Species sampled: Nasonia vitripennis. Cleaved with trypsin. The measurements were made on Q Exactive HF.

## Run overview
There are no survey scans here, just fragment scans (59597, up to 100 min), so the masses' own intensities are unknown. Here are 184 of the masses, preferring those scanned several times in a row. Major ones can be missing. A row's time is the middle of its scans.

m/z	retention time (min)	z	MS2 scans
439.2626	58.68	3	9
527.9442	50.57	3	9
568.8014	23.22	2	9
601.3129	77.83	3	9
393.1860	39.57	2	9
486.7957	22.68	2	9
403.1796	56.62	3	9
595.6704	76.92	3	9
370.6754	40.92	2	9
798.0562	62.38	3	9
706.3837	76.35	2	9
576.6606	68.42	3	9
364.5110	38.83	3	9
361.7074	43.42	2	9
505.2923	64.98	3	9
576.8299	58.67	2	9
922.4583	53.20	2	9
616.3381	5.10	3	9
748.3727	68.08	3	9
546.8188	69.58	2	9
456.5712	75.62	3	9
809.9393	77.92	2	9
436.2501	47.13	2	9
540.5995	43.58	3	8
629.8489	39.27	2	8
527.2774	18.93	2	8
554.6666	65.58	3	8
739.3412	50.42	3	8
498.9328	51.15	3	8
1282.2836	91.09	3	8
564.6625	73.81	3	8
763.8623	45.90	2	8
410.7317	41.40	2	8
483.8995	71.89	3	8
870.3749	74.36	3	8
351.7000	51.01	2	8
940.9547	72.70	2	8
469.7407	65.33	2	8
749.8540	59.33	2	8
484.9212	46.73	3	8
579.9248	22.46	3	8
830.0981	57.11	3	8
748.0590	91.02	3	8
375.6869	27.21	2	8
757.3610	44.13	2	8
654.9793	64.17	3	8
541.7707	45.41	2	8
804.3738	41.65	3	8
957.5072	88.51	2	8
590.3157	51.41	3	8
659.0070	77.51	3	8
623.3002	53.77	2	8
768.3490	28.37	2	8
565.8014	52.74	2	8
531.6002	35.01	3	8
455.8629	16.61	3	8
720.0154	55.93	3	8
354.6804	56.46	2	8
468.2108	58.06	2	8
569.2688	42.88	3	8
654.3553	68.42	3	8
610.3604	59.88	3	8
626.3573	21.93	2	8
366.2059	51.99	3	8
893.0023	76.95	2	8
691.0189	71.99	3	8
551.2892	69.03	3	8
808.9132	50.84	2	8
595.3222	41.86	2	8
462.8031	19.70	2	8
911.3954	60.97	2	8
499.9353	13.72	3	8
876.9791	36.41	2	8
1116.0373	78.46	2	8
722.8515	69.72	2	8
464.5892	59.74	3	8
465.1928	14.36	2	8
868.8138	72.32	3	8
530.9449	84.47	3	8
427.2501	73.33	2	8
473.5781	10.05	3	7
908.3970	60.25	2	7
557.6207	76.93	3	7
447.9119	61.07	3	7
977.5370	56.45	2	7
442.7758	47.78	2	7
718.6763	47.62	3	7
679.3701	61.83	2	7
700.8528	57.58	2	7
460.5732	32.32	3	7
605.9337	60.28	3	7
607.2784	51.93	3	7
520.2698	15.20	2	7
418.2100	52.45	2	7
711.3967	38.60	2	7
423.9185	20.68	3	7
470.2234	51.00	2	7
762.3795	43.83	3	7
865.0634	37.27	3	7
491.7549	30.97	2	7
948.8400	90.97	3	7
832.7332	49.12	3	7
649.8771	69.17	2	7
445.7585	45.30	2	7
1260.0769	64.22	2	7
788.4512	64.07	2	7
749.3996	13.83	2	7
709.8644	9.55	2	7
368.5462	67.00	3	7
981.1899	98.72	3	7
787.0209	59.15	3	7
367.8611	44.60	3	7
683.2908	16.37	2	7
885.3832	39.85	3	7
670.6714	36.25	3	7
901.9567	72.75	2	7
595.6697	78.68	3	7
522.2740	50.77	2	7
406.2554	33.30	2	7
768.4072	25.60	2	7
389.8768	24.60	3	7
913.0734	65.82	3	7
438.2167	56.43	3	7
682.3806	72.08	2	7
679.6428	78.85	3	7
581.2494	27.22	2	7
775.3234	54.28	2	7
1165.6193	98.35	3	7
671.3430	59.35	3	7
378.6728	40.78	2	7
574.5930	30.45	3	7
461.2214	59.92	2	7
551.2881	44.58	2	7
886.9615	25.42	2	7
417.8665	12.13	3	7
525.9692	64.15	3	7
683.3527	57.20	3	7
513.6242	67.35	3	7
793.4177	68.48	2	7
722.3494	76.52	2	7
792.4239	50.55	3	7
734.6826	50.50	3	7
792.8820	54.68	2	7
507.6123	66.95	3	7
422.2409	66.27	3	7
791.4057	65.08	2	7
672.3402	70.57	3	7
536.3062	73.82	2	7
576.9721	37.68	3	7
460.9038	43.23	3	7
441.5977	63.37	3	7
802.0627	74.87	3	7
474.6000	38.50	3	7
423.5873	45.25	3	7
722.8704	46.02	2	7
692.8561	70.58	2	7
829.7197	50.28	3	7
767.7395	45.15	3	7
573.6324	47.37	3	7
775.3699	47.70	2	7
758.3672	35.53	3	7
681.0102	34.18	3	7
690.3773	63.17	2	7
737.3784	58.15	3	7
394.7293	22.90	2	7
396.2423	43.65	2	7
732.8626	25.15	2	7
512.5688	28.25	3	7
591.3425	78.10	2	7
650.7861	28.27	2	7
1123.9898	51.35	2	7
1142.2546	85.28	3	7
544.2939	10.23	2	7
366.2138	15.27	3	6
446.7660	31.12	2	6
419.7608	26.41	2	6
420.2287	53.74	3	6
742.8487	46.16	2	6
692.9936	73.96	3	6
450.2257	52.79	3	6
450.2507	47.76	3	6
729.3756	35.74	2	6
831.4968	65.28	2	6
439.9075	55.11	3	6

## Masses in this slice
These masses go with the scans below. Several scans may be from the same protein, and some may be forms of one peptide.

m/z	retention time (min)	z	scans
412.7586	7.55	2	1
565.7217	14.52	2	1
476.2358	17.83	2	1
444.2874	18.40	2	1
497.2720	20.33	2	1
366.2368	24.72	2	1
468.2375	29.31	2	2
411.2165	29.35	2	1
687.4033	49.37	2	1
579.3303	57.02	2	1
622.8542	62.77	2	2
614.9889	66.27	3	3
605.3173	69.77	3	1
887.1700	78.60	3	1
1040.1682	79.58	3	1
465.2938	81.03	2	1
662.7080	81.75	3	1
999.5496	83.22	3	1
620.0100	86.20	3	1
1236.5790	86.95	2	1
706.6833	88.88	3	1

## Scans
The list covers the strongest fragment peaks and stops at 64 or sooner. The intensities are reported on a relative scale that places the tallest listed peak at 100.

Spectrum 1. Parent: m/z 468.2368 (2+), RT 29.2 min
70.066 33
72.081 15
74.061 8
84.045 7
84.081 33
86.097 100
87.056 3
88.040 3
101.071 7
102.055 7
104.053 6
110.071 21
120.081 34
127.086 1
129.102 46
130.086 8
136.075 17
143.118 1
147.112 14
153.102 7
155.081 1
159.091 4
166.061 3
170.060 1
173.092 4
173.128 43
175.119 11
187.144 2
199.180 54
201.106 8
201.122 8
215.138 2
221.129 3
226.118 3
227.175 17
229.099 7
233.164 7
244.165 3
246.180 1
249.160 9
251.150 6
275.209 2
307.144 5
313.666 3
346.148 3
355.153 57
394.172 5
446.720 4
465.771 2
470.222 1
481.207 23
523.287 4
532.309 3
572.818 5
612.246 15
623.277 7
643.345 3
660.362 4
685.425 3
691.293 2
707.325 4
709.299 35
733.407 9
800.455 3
Possible identities: {"ILPMSSC[+57.0215]K": "99%"}
Peak identities:
ion	m/z
imm. L/I	86.097
y6++	355.153
a2	199.180
y1-H2O	129.102
y6	709.299
imm. K-NH3	84.081
imm. P	70.066
y4	481.207
b2	227.175
y5	612.246
y1	147.112
internal PM-CO	201.106
y1-NH3	130.086
internal PM	229.099
imm. M	104.053
y2	307.144
y3	394.172
y6-H2O++	346.148
y6-H2O	691.293

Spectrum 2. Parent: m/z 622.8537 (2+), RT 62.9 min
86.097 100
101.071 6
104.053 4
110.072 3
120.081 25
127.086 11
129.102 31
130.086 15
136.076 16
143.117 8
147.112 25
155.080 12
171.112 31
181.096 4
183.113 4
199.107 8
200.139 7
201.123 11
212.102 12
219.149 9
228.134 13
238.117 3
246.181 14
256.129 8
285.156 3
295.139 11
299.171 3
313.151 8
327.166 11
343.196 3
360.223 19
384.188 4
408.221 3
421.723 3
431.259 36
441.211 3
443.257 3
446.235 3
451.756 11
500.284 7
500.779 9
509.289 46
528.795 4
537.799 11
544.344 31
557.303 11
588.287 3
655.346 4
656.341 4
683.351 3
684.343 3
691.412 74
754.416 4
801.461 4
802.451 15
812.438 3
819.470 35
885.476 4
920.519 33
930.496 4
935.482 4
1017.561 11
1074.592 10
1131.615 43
Possible identities: {"IGGPTQFLANVK": "99%"}
Peak identities:
ion	m/z
imm. L/I	86.097
y6	691.412
y9++	509.289
y11	1131.615
y4	431.259
y7	819.470
y8	920.519
y1-H2O	129.102
b2	171.112
y5	544.344
imm. F	120.081
y1	147.112
y3	360.223
y7-NH3	802.451
y1-NH3	130.086
y2	246.181
b3	228.134
internal GP	155.080
internal GGP	212.102
internal GP-CO	127.086
internal PTQ	327.166
y10++	537.799
y11-H2O++	557.303
y9	1017.561
y8-H2O++	451.756
y10	1074.592
y9-NH3++	500.779
internal GPT	256.129
internal PT	199.107
a2	143.117
internal GGPT	313.151
y9-H2O++	500.284
a3	200.139
imm. Q	101.071
internal GPTQ	384.188
y10-H2O++	528.795
internal PT-H2O	181.096
b9	885.476
b7-H2O	683.351
y3-NH3	343.196
internal ANV	285.156
internal GPT-H2O	238.117
internal LAN	299.171
b5-H2O	408.221

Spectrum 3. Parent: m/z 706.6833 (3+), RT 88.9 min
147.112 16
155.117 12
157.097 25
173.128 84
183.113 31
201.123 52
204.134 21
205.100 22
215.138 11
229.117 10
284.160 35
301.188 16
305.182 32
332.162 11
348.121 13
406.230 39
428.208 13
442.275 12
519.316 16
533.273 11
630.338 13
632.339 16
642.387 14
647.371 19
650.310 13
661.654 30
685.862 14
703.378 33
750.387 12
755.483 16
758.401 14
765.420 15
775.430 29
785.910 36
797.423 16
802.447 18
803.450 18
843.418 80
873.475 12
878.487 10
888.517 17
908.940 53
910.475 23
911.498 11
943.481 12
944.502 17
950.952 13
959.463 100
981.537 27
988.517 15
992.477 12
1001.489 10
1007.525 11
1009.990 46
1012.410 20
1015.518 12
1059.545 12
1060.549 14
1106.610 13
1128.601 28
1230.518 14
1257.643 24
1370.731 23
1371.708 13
Possible identities: none found

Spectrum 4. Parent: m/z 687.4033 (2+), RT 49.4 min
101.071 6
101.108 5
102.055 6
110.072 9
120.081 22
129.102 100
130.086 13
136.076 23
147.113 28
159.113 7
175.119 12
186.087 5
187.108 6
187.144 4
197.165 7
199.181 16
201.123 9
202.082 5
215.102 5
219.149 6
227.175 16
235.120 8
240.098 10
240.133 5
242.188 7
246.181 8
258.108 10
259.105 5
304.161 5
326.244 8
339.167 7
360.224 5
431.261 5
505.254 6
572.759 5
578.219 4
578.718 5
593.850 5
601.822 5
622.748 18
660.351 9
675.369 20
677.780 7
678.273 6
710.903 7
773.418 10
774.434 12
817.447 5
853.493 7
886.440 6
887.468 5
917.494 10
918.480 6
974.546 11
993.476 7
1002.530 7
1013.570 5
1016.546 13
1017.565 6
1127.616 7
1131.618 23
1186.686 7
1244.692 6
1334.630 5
Possible identities: {"KIGGPTQFLANVK isolated at M+1": "99%"}
Peak identities:
ion	m/z
y1-H2O	129.102
y1	147.113
y11	1131.618
imm. F	120.081
y1-NH3	130.086
y2	246.181
b11	1127.616
b2	242.188
y9	1017.565
y12	1244.692
imm. Q	101.071
b10	1013.570
y4	431.261
y3	360.224
a1	101.108

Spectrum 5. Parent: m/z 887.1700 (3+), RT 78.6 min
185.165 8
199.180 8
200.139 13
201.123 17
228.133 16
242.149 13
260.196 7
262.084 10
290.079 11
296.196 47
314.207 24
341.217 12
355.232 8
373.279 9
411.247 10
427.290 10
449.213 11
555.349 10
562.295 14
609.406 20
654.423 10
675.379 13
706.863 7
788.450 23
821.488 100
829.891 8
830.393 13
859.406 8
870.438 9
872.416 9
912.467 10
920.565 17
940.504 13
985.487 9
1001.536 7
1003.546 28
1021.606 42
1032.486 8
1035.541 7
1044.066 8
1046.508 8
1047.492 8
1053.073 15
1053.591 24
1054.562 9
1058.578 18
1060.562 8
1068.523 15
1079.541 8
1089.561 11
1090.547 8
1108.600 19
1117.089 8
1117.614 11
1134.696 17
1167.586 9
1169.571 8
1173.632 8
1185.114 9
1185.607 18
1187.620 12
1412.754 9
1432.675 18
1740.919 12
Possible identities: {"LSLLQVGQDGKGSELLTVPDHVIIK": "99%"}
Peak identities:
ion	m/z
y7	821.488
b3-H2O	296.196
y9	1021.606
y19++	1003.546
b3	314.207
y5	609.406
y21-NH3++	1108.600
y10	1134.696
b2	201.123
y8	920.565
internal QV	228.133
y20++	1053.073
internal PDHVI	562.295
internal QV-CO	200.139
internal LQ	242.149
internal PDHVII	675.379
internal LQV	341.217
internal VPDH	449.213
b4	427.290
y7++	411.247
b5	555.349
b6	654.423
b14	1412.754
y3	373.279
y20-H2O++	1044.066
internal LLQ	355.232
b14++	706.863
y2	260.196

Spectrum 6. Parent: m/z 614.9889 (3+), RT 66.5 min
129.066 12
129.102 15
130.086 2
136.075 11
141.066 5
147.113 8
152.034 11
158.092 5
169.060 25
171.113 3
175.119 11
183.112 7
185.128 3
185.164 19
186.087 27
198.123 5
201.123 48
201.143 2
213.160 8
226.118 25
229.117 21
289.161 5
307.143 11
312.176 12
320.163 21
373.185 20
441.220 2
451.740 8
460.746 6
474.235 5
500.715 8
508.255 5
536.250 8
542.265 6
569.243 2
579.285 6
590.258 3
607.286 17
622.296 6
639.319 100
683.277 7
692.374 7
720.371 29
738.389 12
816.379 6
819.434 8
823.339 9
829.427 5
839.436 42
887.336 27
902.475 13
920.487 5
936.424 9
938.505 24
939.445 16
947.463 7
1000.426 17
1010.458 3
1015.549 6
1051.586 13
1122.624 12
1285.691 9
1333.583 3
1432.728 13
Possible identities: {"GQPQFYALVTVPTEHR": "99%"}
Peak identities:
ion	m/z
y5	639.319
internal VT	201.123
y7	839.436
y6-H2O	720.371
b2	186.087
internal QP	226.118
b2-NH3	169.060
y8	938.505
y5++	320.163
internal PQF	373.185
internal LV-CO	185.164
internal PQFYA	607.286
y9	1051.586
y10	1122.624
y6	738.389
y2	312.176
y1	175.119
imm. Y	136.075
y11	1285.691
internal PQFY	536.250
internal LV	213.160
internal VT-H2O	183.112
y4	542.265
y8-H2O++	460.746
y5-NH3	622.296
a2	158.092
internal QP-CO	198.123
y8-H2O	920.487
internal AL	185.128
y3	441.220

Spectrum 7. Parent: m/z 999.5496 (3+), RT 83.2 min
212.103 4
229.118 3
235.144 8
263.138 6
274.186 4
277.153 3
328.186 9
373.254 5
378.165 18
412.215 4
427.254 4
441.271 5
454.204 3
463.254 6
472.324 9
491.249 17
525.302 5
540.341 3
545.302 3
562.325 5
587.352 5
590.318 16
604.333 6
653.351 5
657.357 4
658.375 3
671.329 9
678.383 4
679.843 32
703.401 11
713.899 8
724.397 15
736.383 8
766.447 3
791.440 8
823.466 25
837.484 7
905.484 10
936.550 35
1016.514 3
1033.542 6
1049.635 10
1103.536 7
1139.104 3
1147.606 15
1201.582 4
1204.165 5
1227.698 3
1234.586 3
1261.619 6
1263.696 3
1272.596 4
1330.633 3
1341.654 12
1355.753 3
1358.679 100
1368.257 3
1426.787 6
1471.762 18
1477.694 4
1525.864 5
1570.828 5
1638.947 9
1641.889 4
Possible identities: {"YVDLVLPADKLQAVLPNNQNGFDVVVR": "99%"}
Peak identities:
ion	m/z
y12	1358.679
y12++	679.843
y13	1471.762
b3	378.165
b4	491.249
b5	590.318
y12-NH3	1341.654
b6	703.401
y8	905.484
internal VDL	328.186
y4	472.324
y12-NH3++	671.329
b15	1638.947
a2	235.144
b13++	713.899
y7	791.440
y13++	736.383
y9	1033.542
y11	1261.619
a4	463.254
b13	1426.787
b2	263.138
y3	373.254
y14	1570.828
y22++	1204.165
b14	1525.864
internal PADKL	525.302
a5	562.325
internal DLVL	441.271
y5	587.352
internal PADK	412.215
y2	274.186
b12++	678.383
internal PN	212.103
internal VDLV	427.254
b11	1227.698
y9-NH3	1016.514
y21-NH3++	1139.104
internal PNNQ	454.204
internal DL	229.118
b12	1355.753

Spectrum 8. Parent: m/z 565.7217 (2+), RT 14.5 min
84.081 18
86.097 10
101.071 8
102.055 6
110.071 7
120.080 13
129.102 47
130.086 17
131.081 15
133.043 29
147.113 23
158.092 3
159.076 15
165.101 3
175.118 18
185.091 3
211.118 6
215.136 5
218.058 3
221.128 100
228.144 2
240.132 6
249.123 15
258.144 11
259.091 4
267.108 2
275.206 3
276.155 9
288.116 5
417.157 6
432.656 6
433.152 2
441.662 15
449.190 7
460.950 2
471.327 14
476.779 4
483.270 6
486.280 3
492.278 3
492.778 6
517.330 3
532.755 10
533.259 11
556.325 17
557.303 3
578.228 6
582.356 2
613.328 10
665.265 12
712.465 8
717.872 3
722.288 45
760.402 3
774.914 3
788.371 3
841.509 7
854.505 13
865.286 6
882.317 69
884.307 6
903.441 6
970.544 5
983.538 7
Possible identities: {"TFC[+57.0215]GSENC[+57.0215]R": "99%"}
Peak identities:
ion	m/z
a2	221.128
y7	882.317
y6	722.288
imm. C(cam)	133.043
y1	175.118
y7++	441.662
b2	249.123
imm. F	120.080
y5	665.265
y3	449.190
y7-NH3	865.286
imm. E	102.055
y7-H2O++	432.656
y4	578.228
y1-NH3	158.092
internal C[+57.0215]G	218.058
y7-NH3++	433.152

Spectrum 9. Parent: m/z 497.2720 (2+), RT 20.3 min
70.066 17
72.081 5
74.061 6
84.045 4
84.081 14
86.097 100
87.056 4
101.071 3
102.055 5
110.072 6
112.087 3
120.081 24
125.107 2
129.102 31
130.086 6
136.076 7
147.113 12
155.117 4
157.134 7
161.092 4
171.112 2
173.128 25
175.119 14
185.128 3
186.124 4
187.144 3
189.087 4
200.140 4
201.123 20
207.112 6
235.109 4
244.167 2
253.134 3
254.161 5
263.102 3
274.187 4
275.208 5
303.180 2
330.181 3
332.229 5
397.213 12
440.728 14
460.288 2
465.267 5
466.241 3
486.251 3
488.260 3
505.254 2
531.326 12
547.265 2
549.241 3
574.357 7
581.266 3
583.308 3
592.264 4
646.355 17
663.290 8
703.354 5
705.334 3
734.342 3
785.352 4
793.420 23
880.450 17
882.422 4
Possible identities: {"LSFDAQGKK": "99%"}
Peak identities:
ion	m/z
imm. L/I	86.097
y1-H2O	129.102
a2	173.128
imm. F	120.081
y7	793.420
b2	201.123
y8	880.450
y6	646.355
y8++	440.728
imm. K-NH3	84.081
y7++	397.213
y1	147.113
y5	531.326
internal SF-CO	207.112
y1-NH3	130.086
y2	275.208
y3	332.229
internal GK	186.124
imm. Q-NH3	84.045
internal SF	235.109
internal FD	263.102
imm. Q	101.071
b3-H2O	330.181
y4	460.288

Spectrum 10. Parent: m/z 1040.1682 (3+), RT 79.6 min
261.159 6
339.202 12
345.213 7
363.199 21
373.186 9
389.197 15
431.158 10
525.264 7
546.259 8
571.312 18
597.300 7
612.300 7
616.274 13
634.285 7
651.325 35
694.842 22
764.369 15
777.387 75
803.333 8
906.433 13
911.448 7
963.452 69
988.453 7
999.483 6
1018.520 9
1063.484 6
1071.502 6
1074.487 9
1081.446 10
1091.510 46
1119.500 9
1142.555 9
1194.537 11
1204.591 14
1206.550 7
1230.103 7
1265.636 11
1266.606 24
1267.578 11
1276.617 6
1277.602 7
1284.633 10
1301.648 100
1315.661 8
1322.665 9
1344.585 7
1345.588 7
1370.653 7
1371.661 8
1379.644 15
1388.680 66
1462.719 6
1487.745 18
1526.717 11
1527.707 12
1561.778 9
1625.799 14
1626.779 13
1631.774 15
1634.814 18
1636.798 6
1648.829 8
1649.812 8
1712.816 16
Possible identities: no confident match

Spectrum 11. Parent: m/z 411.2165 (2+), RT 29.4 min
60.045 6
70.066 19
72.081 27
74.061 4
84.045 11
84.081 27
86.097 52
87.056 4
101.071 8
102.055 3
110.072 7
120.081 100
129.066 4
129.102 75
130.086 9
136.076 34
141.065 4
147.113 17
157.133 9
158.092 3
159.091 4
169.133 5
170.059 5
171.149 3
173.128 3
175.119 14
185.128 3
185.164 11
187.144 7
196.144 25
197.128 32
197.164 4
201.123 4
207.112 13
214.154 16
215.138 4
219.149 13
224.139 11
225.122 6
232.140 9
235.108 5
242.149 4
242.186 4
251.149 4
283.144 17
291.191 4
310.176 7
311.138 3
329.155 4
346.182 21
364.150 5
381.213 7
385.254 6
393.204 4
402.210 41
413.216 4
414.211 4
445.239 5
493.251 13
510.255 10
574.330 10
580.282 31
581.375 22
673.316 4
Possible identities: {"QLSFNGR": "99%"}
Peak identities:
ion	m/z
imm. F	120.081
imm. L/I	86.097
precursor-H2O++	402.210
y5	580.282
y3	346.182
a2	214.154
y1	175.119
y4	493.251
imm. Q-NH3	84.045
b2-H2O	224.139
y2	232.140
a1	101.071
b2-NH3	225.122
imm. S	60.045
imm. N	87.056
y3-NH3	329.155
b2	242.149
y1-NH3	158.092

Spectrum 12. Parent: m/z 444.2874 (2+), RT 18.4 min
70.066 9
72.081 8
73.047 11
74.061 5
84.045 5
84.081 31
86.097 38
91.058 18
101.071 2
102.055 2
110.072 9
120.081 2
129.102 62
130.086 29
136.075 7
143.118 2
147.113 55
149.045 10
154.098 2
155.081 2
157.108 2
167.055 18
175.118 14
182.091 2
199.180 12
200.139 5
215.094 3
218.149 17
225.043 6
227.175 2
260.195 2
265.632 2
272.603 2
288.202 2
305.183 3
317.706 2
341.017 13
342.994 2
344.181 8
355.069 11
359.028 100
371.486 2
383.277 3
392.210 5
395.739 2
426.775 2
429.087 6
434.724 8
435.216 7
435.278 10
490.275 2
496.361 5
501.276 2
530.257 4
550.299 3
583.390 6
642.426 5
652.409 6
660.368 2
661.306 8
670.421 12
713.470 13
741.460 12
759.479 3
Possible identities: {"RIILSSAK": "99%"}
Peak identities:
ion	m/z
y1-H2O	129.102
y1	147.113
imm. L/I	86.097
imm. K-NH3	84.081
y1-NH3	130.086
y2	218.149
a7	713.470
b6	670.421
b7	741.460
precursor-H2O++	435.278
b6-H2O	652.409
b5	583.390
y2-H2O	200.139
a6	642.426
y4	392.210
b4	496.361
y3	305.183
b3	383.277

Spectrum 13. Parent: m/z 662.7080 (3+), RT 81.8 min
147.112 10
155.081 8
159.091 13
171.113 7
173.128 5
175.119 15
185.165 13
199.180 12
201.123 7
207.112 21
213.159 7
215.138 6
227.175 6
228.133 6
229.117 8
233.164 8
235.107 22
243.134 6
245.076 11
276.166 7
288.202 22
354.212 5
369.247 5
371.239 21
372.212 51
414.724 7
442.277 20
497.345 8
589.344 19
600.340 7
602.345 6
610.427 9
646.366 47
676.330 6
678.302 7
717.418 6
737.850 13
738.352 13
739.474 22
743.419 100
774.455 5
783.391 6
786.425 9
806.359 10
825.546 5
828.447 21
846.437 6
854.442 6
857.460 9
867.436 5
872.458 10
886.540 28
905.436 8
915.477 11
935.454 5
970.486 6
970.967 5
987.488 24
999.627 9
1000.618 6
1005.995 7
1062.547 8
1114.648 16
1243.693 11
Possible identities: {"KLGVVLEFIDEPGFAPVR": "99%"}
Peak identities:
ion	m/z
y7	743.419
y7++	372.212
y6	646.366
b8	886.540
y9	987.488
b7	739.474
y3	371.239
y4	442.277
y5	589.344
b10	1114.648
y1	175.119
internal VL-CO	185.165
internal DE	245.076
b11	1243.693
y8	872.458
b9	999.627
b6	610.427
internal PG	155.081
internal ID	229.117
b5	497.345
internal ID-CO	201.123
internal LG	171.113
internal VL	213.159
internal LE	243.134
internal LE-CO	215.138
y3-NH3	354.212
internal LGVV	369.247

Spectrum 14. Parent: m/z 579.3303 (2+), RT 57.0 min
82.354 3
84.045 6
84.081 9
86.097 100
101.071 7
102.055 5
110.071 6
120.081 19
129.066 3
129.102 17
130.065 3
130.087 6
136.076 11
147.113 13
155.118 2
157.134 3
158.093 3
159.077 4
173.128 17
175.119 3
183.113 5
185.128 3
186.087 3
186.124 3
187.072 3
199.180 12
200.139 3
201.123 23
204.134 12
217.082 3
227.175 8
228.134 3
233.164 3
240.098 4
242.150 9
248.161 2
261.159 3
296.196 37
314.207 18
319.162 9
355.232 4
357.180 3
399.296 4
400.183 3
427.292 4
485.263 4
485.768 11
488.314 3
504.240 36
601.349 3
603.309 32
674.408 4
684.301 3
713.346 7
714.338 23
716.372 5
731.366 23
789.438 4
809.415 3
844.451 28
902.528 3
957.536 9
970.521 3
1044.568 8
Against scan 5, the neutral mass is about 1501.84 Da lighter. Recurring here: scan 5's b2, b3 and b4.
Possible identities: {"LSLLQVGQDGK": "99%"}
Peak identities:
ion	m/z
imm. L/I	86.097
b3-H2O	296.196
y5	504.240
y6	603.309
y8	844.451
b2	201.123
y7-NH3	714.338
y7	731.366
b3	314.207
y1-H2O	129.102
a2	173.128
y1	147.113
y2	204.134
internal LL-CO	199.180
imm. K-NH3	84.081
y9	957.536
y3	319.162
internal LQ	242.150
y10	1044.568
internal LL	227.175
imm. Q	101.071
y1-NH3	130.087
imm. Q-NH3	84.045
b2-H2O	183.113
internal LLQ	355.232
a4	399.296
b4	427.292
internal GQ	186.087
y7-H2O++	357.180
y2-H2O	186.124
internal QV	228.134
internal QV-CO	200.139
internal GQ-CO	158.093
internal VGQD	400.183

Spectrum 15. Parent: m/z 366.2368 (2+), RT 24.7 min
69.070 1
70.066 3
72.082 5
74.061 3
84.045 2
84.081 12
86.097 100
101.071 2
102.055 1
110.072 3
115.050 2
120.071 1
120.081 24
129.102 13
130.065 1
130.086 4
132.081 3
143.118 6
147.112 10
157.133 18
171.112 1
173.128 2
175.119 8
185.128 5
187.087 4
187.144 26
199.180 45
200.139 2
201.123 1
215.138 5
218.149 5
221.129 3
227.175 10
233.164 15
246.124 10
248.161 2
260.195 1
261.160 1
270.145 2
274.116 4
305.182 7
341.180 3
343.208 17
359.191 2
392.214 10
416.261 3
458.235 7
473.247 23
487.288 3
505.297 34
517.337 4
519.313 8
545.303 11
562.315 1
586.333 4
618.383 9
Compared with scan 12, the neutral mass is about 156.10 Da lighter. The peaks in common include scan 12's y1, y2, y3 and y4. Shifted by that mass: that scan's b3 to 227.175 (b2 here).
Possible identities: {"IILSSAK": "99%"}
Peak identities:
ion	m/z
imm. L/I	86.097
a2	199.180
y5	505.297
y1-H2O	129.102
imm. K-NH3	84.081
y4	392.214
y1	147.112
b2	227.175
y6	618.383
y3	305.182
y2	218.149
y1-NH3	130.086
y5-H2O	487.288
internal LSSA	359.191
y2-H2O	200.139
y2-NH3	201.123

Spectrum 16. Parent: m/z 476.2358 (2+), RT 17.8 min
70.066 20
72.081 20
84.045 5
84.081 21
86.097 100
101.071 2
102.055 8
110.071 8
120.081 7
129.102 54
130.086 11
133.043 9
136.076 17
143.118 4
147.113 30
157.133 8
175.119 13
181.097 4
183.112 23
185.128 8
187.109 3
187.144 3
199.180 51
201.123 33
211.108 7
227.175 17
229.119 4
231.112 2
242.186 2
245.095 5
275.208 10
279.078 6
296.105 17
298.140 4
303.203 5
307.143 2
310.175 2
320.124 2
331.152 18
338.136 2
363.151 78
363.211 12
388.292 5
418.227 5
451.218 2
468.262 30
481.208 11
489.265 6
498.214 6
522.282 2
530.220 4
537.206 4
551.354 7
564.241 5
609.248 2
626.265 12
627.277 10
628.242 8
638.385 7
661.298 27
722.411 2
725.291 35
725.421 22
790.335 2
Relative to scan 1, this peptide measures about 16.00 Da heavier. The peaks in common include scan 1's b2, y1, y2 and y4. Moved by the same mass, divided by the ion's charge: scan 1's y5 to 628.242, y6 to 725.291, y6++ to 363.151.
Possible identities: {"ILPM[+15.9949]SSC[+57.0215]K": "99%"}
Peak identities:
ion	m/z
imm. L/I	86.097
y6++	363.151
y1-H2O	129.102
a2	199.180
y6	725.291
y1	147.113
y6-CH4SO	661.298
imm. K-NH3	84.081
imm. P	70.066
y6-CH4SO++	331.152
b2	227.175
y4	481.208
y1-NH3	130.086
imm. C(cam)	133.043
y5	628.242
internal PM[+15.9949]	245.095
y5-CH4SO	564.241
y2	307.143

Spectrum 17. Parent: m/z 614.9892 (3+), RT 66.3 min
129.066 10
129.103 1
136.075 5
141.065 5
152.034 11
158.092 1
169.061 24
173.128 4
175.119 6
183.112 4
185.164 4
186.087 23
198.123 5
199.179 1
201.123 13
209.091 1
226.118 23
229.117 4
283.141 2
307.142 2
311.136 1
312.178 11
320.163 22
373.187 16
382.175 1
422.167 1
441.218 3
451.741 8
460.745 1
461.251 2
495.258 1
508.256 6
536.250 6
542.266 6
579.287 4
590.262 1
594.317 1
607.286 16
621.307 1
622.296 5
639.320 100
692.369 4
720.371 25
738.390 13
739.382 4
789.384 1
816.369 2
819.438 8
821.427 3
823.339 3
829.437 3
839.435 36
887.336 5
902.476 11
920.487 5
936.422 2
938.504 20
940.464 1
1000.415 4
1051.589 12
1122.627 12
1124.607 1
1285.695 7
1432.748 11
The same precursor as scan 6 and at about the same time. Shared peaks include that scan's y5, y5++, y6, y7, y8, y9, y10 and y11.
Possible identities: {"GQPQFYALVTVPTEHR": "99%"}
Peak identities:
ion	m/z
y5	639.320
y7	839.435
y6-H2O	720.371
b2-NH3	169.061
b2	186.087
internal QP	226.118
y5++	320.163
y8	938.504
internal PQFYA	607.286
internal PQF	373.187
internal VT	201.123
y6	738.390
y10	1122.627
y9	1051.589
y2	312.178
y12	1432.748
y11	1285.695
internal PQFY	536.250
y1	175.119
y4	542.266
imm. Y	136.075
y8-H2O	920.487
internal QP-CO	198.123
y5-NH3	622.296
internal VT-H2O	183.112
internal VT-CO	173.128
y3	441.218
y7-H2O	821.427
y14++	829.437
b3	283.141
internal FYAL	495.258
y5-H2O	621.307
internal FYA	382.175
y8-H2O++	460.745
a2	158.092
internal FY	311.136

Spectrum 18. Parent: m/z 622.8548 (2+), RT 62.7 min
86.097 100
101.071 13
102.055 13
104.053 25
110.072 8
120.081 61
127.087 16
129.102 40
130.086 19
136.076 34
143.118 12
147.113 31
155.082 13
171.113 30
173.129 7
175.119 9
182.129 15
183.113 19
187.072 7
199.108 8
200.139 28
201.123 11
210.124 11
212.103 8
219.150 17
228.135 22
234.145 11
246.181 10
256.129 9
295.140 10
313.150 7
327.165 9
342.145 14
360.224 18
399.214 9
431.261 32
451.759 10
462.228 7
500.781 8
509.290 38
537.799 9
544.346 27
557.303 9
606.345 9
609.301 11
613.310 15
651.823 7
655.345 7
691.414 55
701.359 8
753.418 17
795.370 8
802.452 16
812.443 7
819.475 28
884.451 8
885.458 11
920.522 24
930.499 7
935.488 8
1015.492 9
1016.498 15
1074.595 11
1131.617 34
Same precursor as scan 2 and at about the same time. The peaks in common include scan 2's y5, y6, y7, y8, y9++, y10, y10++ and y11.
Possible identities: {"IGGPTQFLANVK": "99%"}
Peak identities:
ion	m/z
imm. L/I	86.097
imm. F	120.081
y6	691.414
y1-H2O	129.102
y9++	509.290
y11	1131.617
y4	431.261
y1	147.113
b2	171.113
y7	819.475
a3	200.139
y5	544.346
y8	920.522
b3	228.135
y1-NH3	130.086
y3	360.224
y7-NH3	802.452
internal GP-CO	127.087
imm. Q	101.071
internal GP	155.082
a2	143.118
b3-H2O	210.124
y10	1074.595
y2	246.181
y8-H2O++	451.759
internal PTQ	327.165
internal GPT	256.129
y10++	537.799
y11-H2O++	557.303
b7	701.359
internal GGP	212.103
y9-NH3++	500.781
internal PT	199.108
internal GGPT	313.150

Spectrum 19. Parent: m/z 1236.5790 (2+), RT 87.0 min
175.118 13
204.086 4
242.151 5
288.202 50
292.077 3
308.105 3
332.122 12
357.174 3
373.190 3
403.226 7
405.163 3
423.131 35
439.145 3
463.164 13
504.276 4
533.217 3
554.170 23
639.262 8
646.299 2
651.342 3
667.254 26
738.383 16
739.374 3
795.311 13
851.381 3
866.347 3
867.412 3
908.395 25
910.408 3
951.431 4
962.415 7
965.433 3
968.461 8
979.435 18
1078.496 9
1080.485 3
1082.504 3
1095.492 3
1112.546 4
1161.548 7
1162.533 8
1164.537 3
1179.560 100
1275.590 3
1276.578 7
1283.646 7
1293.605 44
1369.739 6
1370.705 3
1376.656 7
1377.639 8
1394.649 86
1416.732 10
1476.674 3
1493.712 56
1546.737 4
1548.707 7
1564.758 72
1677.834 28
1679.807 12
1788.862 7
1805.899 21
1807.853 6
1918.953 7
Possible identities: {"DFC[+57.0215]MLQLAVTNPNTESFTDLR": "99%"}
Peak identities:
ion	m/z
b10	1179.560
y12	1394.649
y14	1564.758
y13	1493.712
y2	288.202
b11	1293.605
b3	423.131
y15	1677.834
b5	667.254
b7	908.395
b4	554.170
y16	1805.899
b8	979.435
y6	738.383
y1	175.118
b6	795.311
b9	1078.496
a5	639.262
y8	968.461
y12-NH3	1377.639
b10-NH3	1162.533
b8-NH3	962.415
y12-H2O	1376.656
y3	403.226
b11-NH3	1276.578
y17	1918.953
y16-NH3	1788.862
b10-H2O	1161.548
y4	504.276
y14-H2O	1546.737
y8-NH3	951.431
y13-NH3	1476.674
internal C[+57.0215]ML	405.163
internal C[+57.0215]MLQ	533.217
internal C[+57.0215]M	292.077
y9	1082.504
y7	867.412
internal MLQ	373.190
internal FC[+57.0215]M	439.145
b11-H2O	1275.590
internal FC[+57.0215]	308.105
y5	651.342

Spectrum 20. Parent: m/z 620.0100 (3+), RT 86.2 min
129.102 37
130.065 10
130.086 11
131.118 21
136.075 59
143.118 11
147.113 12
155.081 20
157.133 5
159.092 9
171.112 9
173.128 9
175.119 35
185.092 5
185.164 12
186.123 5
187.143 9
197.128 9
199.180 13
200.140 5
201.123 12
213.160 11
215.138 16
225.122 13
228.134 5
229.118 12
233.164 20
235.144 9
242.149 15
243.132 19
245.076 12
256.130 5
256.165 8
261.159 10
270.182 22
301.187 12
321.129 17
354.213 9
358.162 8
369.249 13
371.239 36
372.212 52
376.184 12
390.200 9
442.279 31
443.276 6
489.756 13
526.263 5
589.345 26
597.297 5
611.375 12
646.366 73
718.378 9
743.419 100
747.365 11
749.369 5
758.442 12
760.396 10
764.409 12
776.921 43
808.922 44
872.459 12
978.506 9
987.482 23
Relative to scan 13, this peptide measures about 128.09 Da lighter. Shared peaks include that scan's y3, y4, y5, y6, y7, y7++, y8 and y9. Shifted by that mass: that scan's b5 to 369.249 (b4 here), b7 to 611.375 (b6 here), b8 to 758.442 (b7 here).
Possible identities: {"LGVVLEFIDEPGFAPVR": "99%"}
Peak identities:
ion	m/z
y7	743.419
y6	646.366
y7++	372.212
y3	371.239
y1	175.119
y4	442.279
y5	589.345
y9	987.482
b3	270.182
internal FI-CO	233.164
internal PG	155.081
internal LE	243.132
internal LE-CO	215.138
b4	369.249
internal LE-H2O	225.122
internal DE	245.076
internal ID-CO	201.123
internal VL-CO	185.164
y8	872.459
internal ID	229.118
b6	611.375
b7	758.442
internal FID	376.184
internal VL	213.160
a2	143.118
internal FI	261.159
internal LEF	390.200
internal PV	197.128
b2	171.112
y3-NH3	354.213
internal GVV	256.165
internal IDE	358.162
y3++	186.123

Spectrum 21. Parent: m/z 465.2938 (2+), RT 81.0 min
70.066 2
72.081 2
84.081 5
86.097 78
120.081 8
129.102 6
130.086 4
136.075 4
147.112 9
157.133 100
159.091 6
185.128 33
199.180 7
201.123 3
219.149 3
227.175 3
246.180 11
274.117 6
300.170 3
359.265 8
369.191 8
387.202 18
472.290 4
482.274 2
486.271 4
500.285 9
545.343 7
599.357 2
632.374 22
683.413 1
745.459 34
Possible identities: {"ALLSWLVK": "99%"}
Peak identities:
ion	m/z
a2	157.133
imm. L/I	86.097
y6	745.459
b2	185.128
y5	632.374
internal LSW	387.202
y2	246.180
internal LLSW	500.285
y1	147.112
internal LSW-H2O	369.191
y3	359.265
y4	545.343
internal LL-CO	199.180
imm. W	159.091
y1-H2O	129.102
internal SW	274.117
imm. K-NH3	84.081
internal SWLV	486.271
y1-NH3	130.086
internal WL	300.170
internal LL	227.175
internal LS	201.123
imm. V	72.081

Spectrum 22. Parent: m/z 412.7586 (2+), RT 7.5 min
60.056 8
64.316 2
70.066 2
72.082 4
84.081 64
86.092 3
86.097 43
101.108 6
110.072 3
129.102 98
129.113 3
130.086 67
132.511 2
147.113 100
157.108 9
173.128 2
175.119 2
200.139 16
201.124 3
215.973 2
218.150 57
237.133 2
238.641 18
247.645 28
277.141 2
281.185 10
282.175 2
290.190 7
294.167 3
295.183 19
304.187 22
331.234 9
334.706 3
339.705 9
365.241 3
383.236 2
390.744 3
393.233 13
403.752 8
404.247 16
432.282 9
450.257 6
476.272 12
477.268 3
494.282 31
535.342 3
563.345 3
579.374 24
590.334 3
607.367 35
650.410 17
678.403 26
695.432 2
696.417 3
Possible identities: {"RHVTLAK": "99%"}
Peak identities:
ion	m/z
y1	147.113
y1-H2O	129.102
y1-NH3	130.086
imm. K-NH3	84.081
y2	218.150
imm. L/I	86.097
b5	607.367
b4	494.282
b4++	247.645
b6	678.403
a5	579.374
b5++	304.187
b5-H2O++	295.183
b4-H2O++	238.641
a6	650.410
precursor-NH3++	404.247
y2-H2O	200.139
b3	393.233
b4-H2O	476.272
y4	432.282
y3	331.234
b6++	339.705
precursor-H2O++	403.752
imm. K	101.108
imm. V	72.082
a1	129.113
a3	365.241
b2	294.167
y2-NH3	201.124
y6++	334.706
imm. H	110.072
b2-NH3	277.141
internal HV	237.133

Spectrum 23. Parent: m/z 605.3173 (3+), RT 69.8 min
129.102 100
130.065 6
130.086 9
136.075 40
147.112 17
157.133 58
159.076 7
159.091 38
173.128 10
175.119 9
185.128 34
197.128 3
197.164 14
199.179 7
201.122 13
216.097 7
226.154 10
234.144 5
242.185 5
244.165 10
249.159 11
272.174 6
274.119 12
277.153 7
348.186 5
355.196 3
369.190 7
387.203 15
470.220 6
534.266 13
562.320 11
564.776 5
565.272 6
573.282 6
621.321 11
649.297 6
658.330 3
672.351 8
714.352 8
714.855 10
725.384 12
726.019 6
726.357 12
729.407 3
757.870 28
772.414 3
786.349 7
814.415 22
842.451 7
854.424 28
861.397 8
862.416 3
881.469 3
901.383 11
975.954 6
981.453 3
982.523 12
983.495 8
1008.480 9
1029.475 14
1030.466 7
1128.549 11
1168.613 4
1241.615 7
Possible identities: {"ALLSWLVKDHDWNSK isolated at M+2": "90%"}
Peak identities:
ion	m/z
y1-H2O	129.102
a2	157.133
imm. W	159.091
b2	185.128
y12++	757.870
y13++	814.415
y1	147.112
internal LSW	387.203
y8	1029.475
y4	534.266
y9	1128.549
y10++	621.321
y7	901.383
y11++ isotope	714.855
y1-NH3	130.086
y11++	714.352
y6	786.349
y10	1241.615
internal LSW-H2O	369.190
y5	649.297
y3	348.186
y2	234.144
y9++	564.776

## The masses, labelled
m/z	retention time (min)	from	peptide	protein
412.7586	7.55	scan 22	RHVTLAK	Uncharacterized protein (A0A7M7H1W5)
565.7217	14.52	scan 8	TFC[+57.0215]GSENC[+57.0215]R	Uncharacterized protein (A0A7M7H1W5)
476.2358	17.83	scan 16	ILPM[+15.9949]SSC[+57.0215]K	Uncharacterized protein (A0A7M7H1W5)
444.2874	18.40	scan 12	RIILSSAK	Uncharacterized protein (A0A7M7H1W5)
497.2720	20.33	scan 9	LSFDAQGKK	Uncharacterized protein (A0A7M7H1W5)
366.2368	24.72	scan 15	IILSSAK	Uncharacterized protein (A0A7M7H1W5)
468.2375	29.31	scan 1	ILPMSSC[+57.0215]K	Uncharacterized protein (A0A7M7H1W5)
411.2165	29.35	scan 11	QLSFNGR	Uncharacterized protein (A0A7M7H1W5)
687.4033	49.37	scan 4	KIGGPTQFLANVK isolated at M+1	Uncharacterized protein (A0A7M7H1W5)
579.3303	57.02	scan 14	LSLLQVGQDGK	Uncharacterized protein (A0A7M7H1W5)
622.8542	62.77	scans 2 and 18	IGGPTQFLANVK	Uncharacterized protein (A0A7M7H1W5)
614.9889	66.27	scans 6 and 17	GQPQFYALVTVPTEHR	Uncharacterized protein (A0A7M7H1W5)
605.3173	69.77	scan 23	ALLSWLVKDHDWNSK isolated at M+2	Uncharacterized protein (A0A7M7H1W5)
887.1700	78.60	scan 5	LSLLQVGQDGKGSELLTVPDHVIIK	Uncharacterized protein (A0A7M7H1W5)
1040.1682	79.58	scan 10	not assigned	-
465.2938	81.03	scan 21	ALLSWLVK	Uncharacterized protein (A0A7M7H1W5)
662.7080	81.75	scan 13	KLGVVLEFIDEPGFAPVR	Uncharacterized protein (A0A7M7H1W5)
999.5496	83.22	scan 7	YVDLVLPADKLQAVLPNNQNGFDVVVR	Uncharacterized protein (A0A7M7H1W5)
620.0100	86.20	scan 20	LGVVLEFIDEPGFAPVR	Uncharacterized protein (A0A7M7H1W5)
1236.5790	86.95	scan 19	DFC[+57.0215]MLQLAVTNPNTESFTDLR	Uncharacterized protein (A0A7M7H1W5)
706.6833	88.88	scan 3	not assigned	-

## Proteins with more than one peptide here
- Scans 1, 2, 4, 5, 6, 7, 8, 9, 11, 12, 13, 14, 15, 16, 17, 18, 19, 20, 21, 22 and 23: 18 peptides of Uncharacterized protein (100115831, A0A7M7H1W5). These scans cover residues 40-54, 97-117, 126-140, 146-180, 183-212, 230-270, 301-318 and 423-429 of its 436 residues.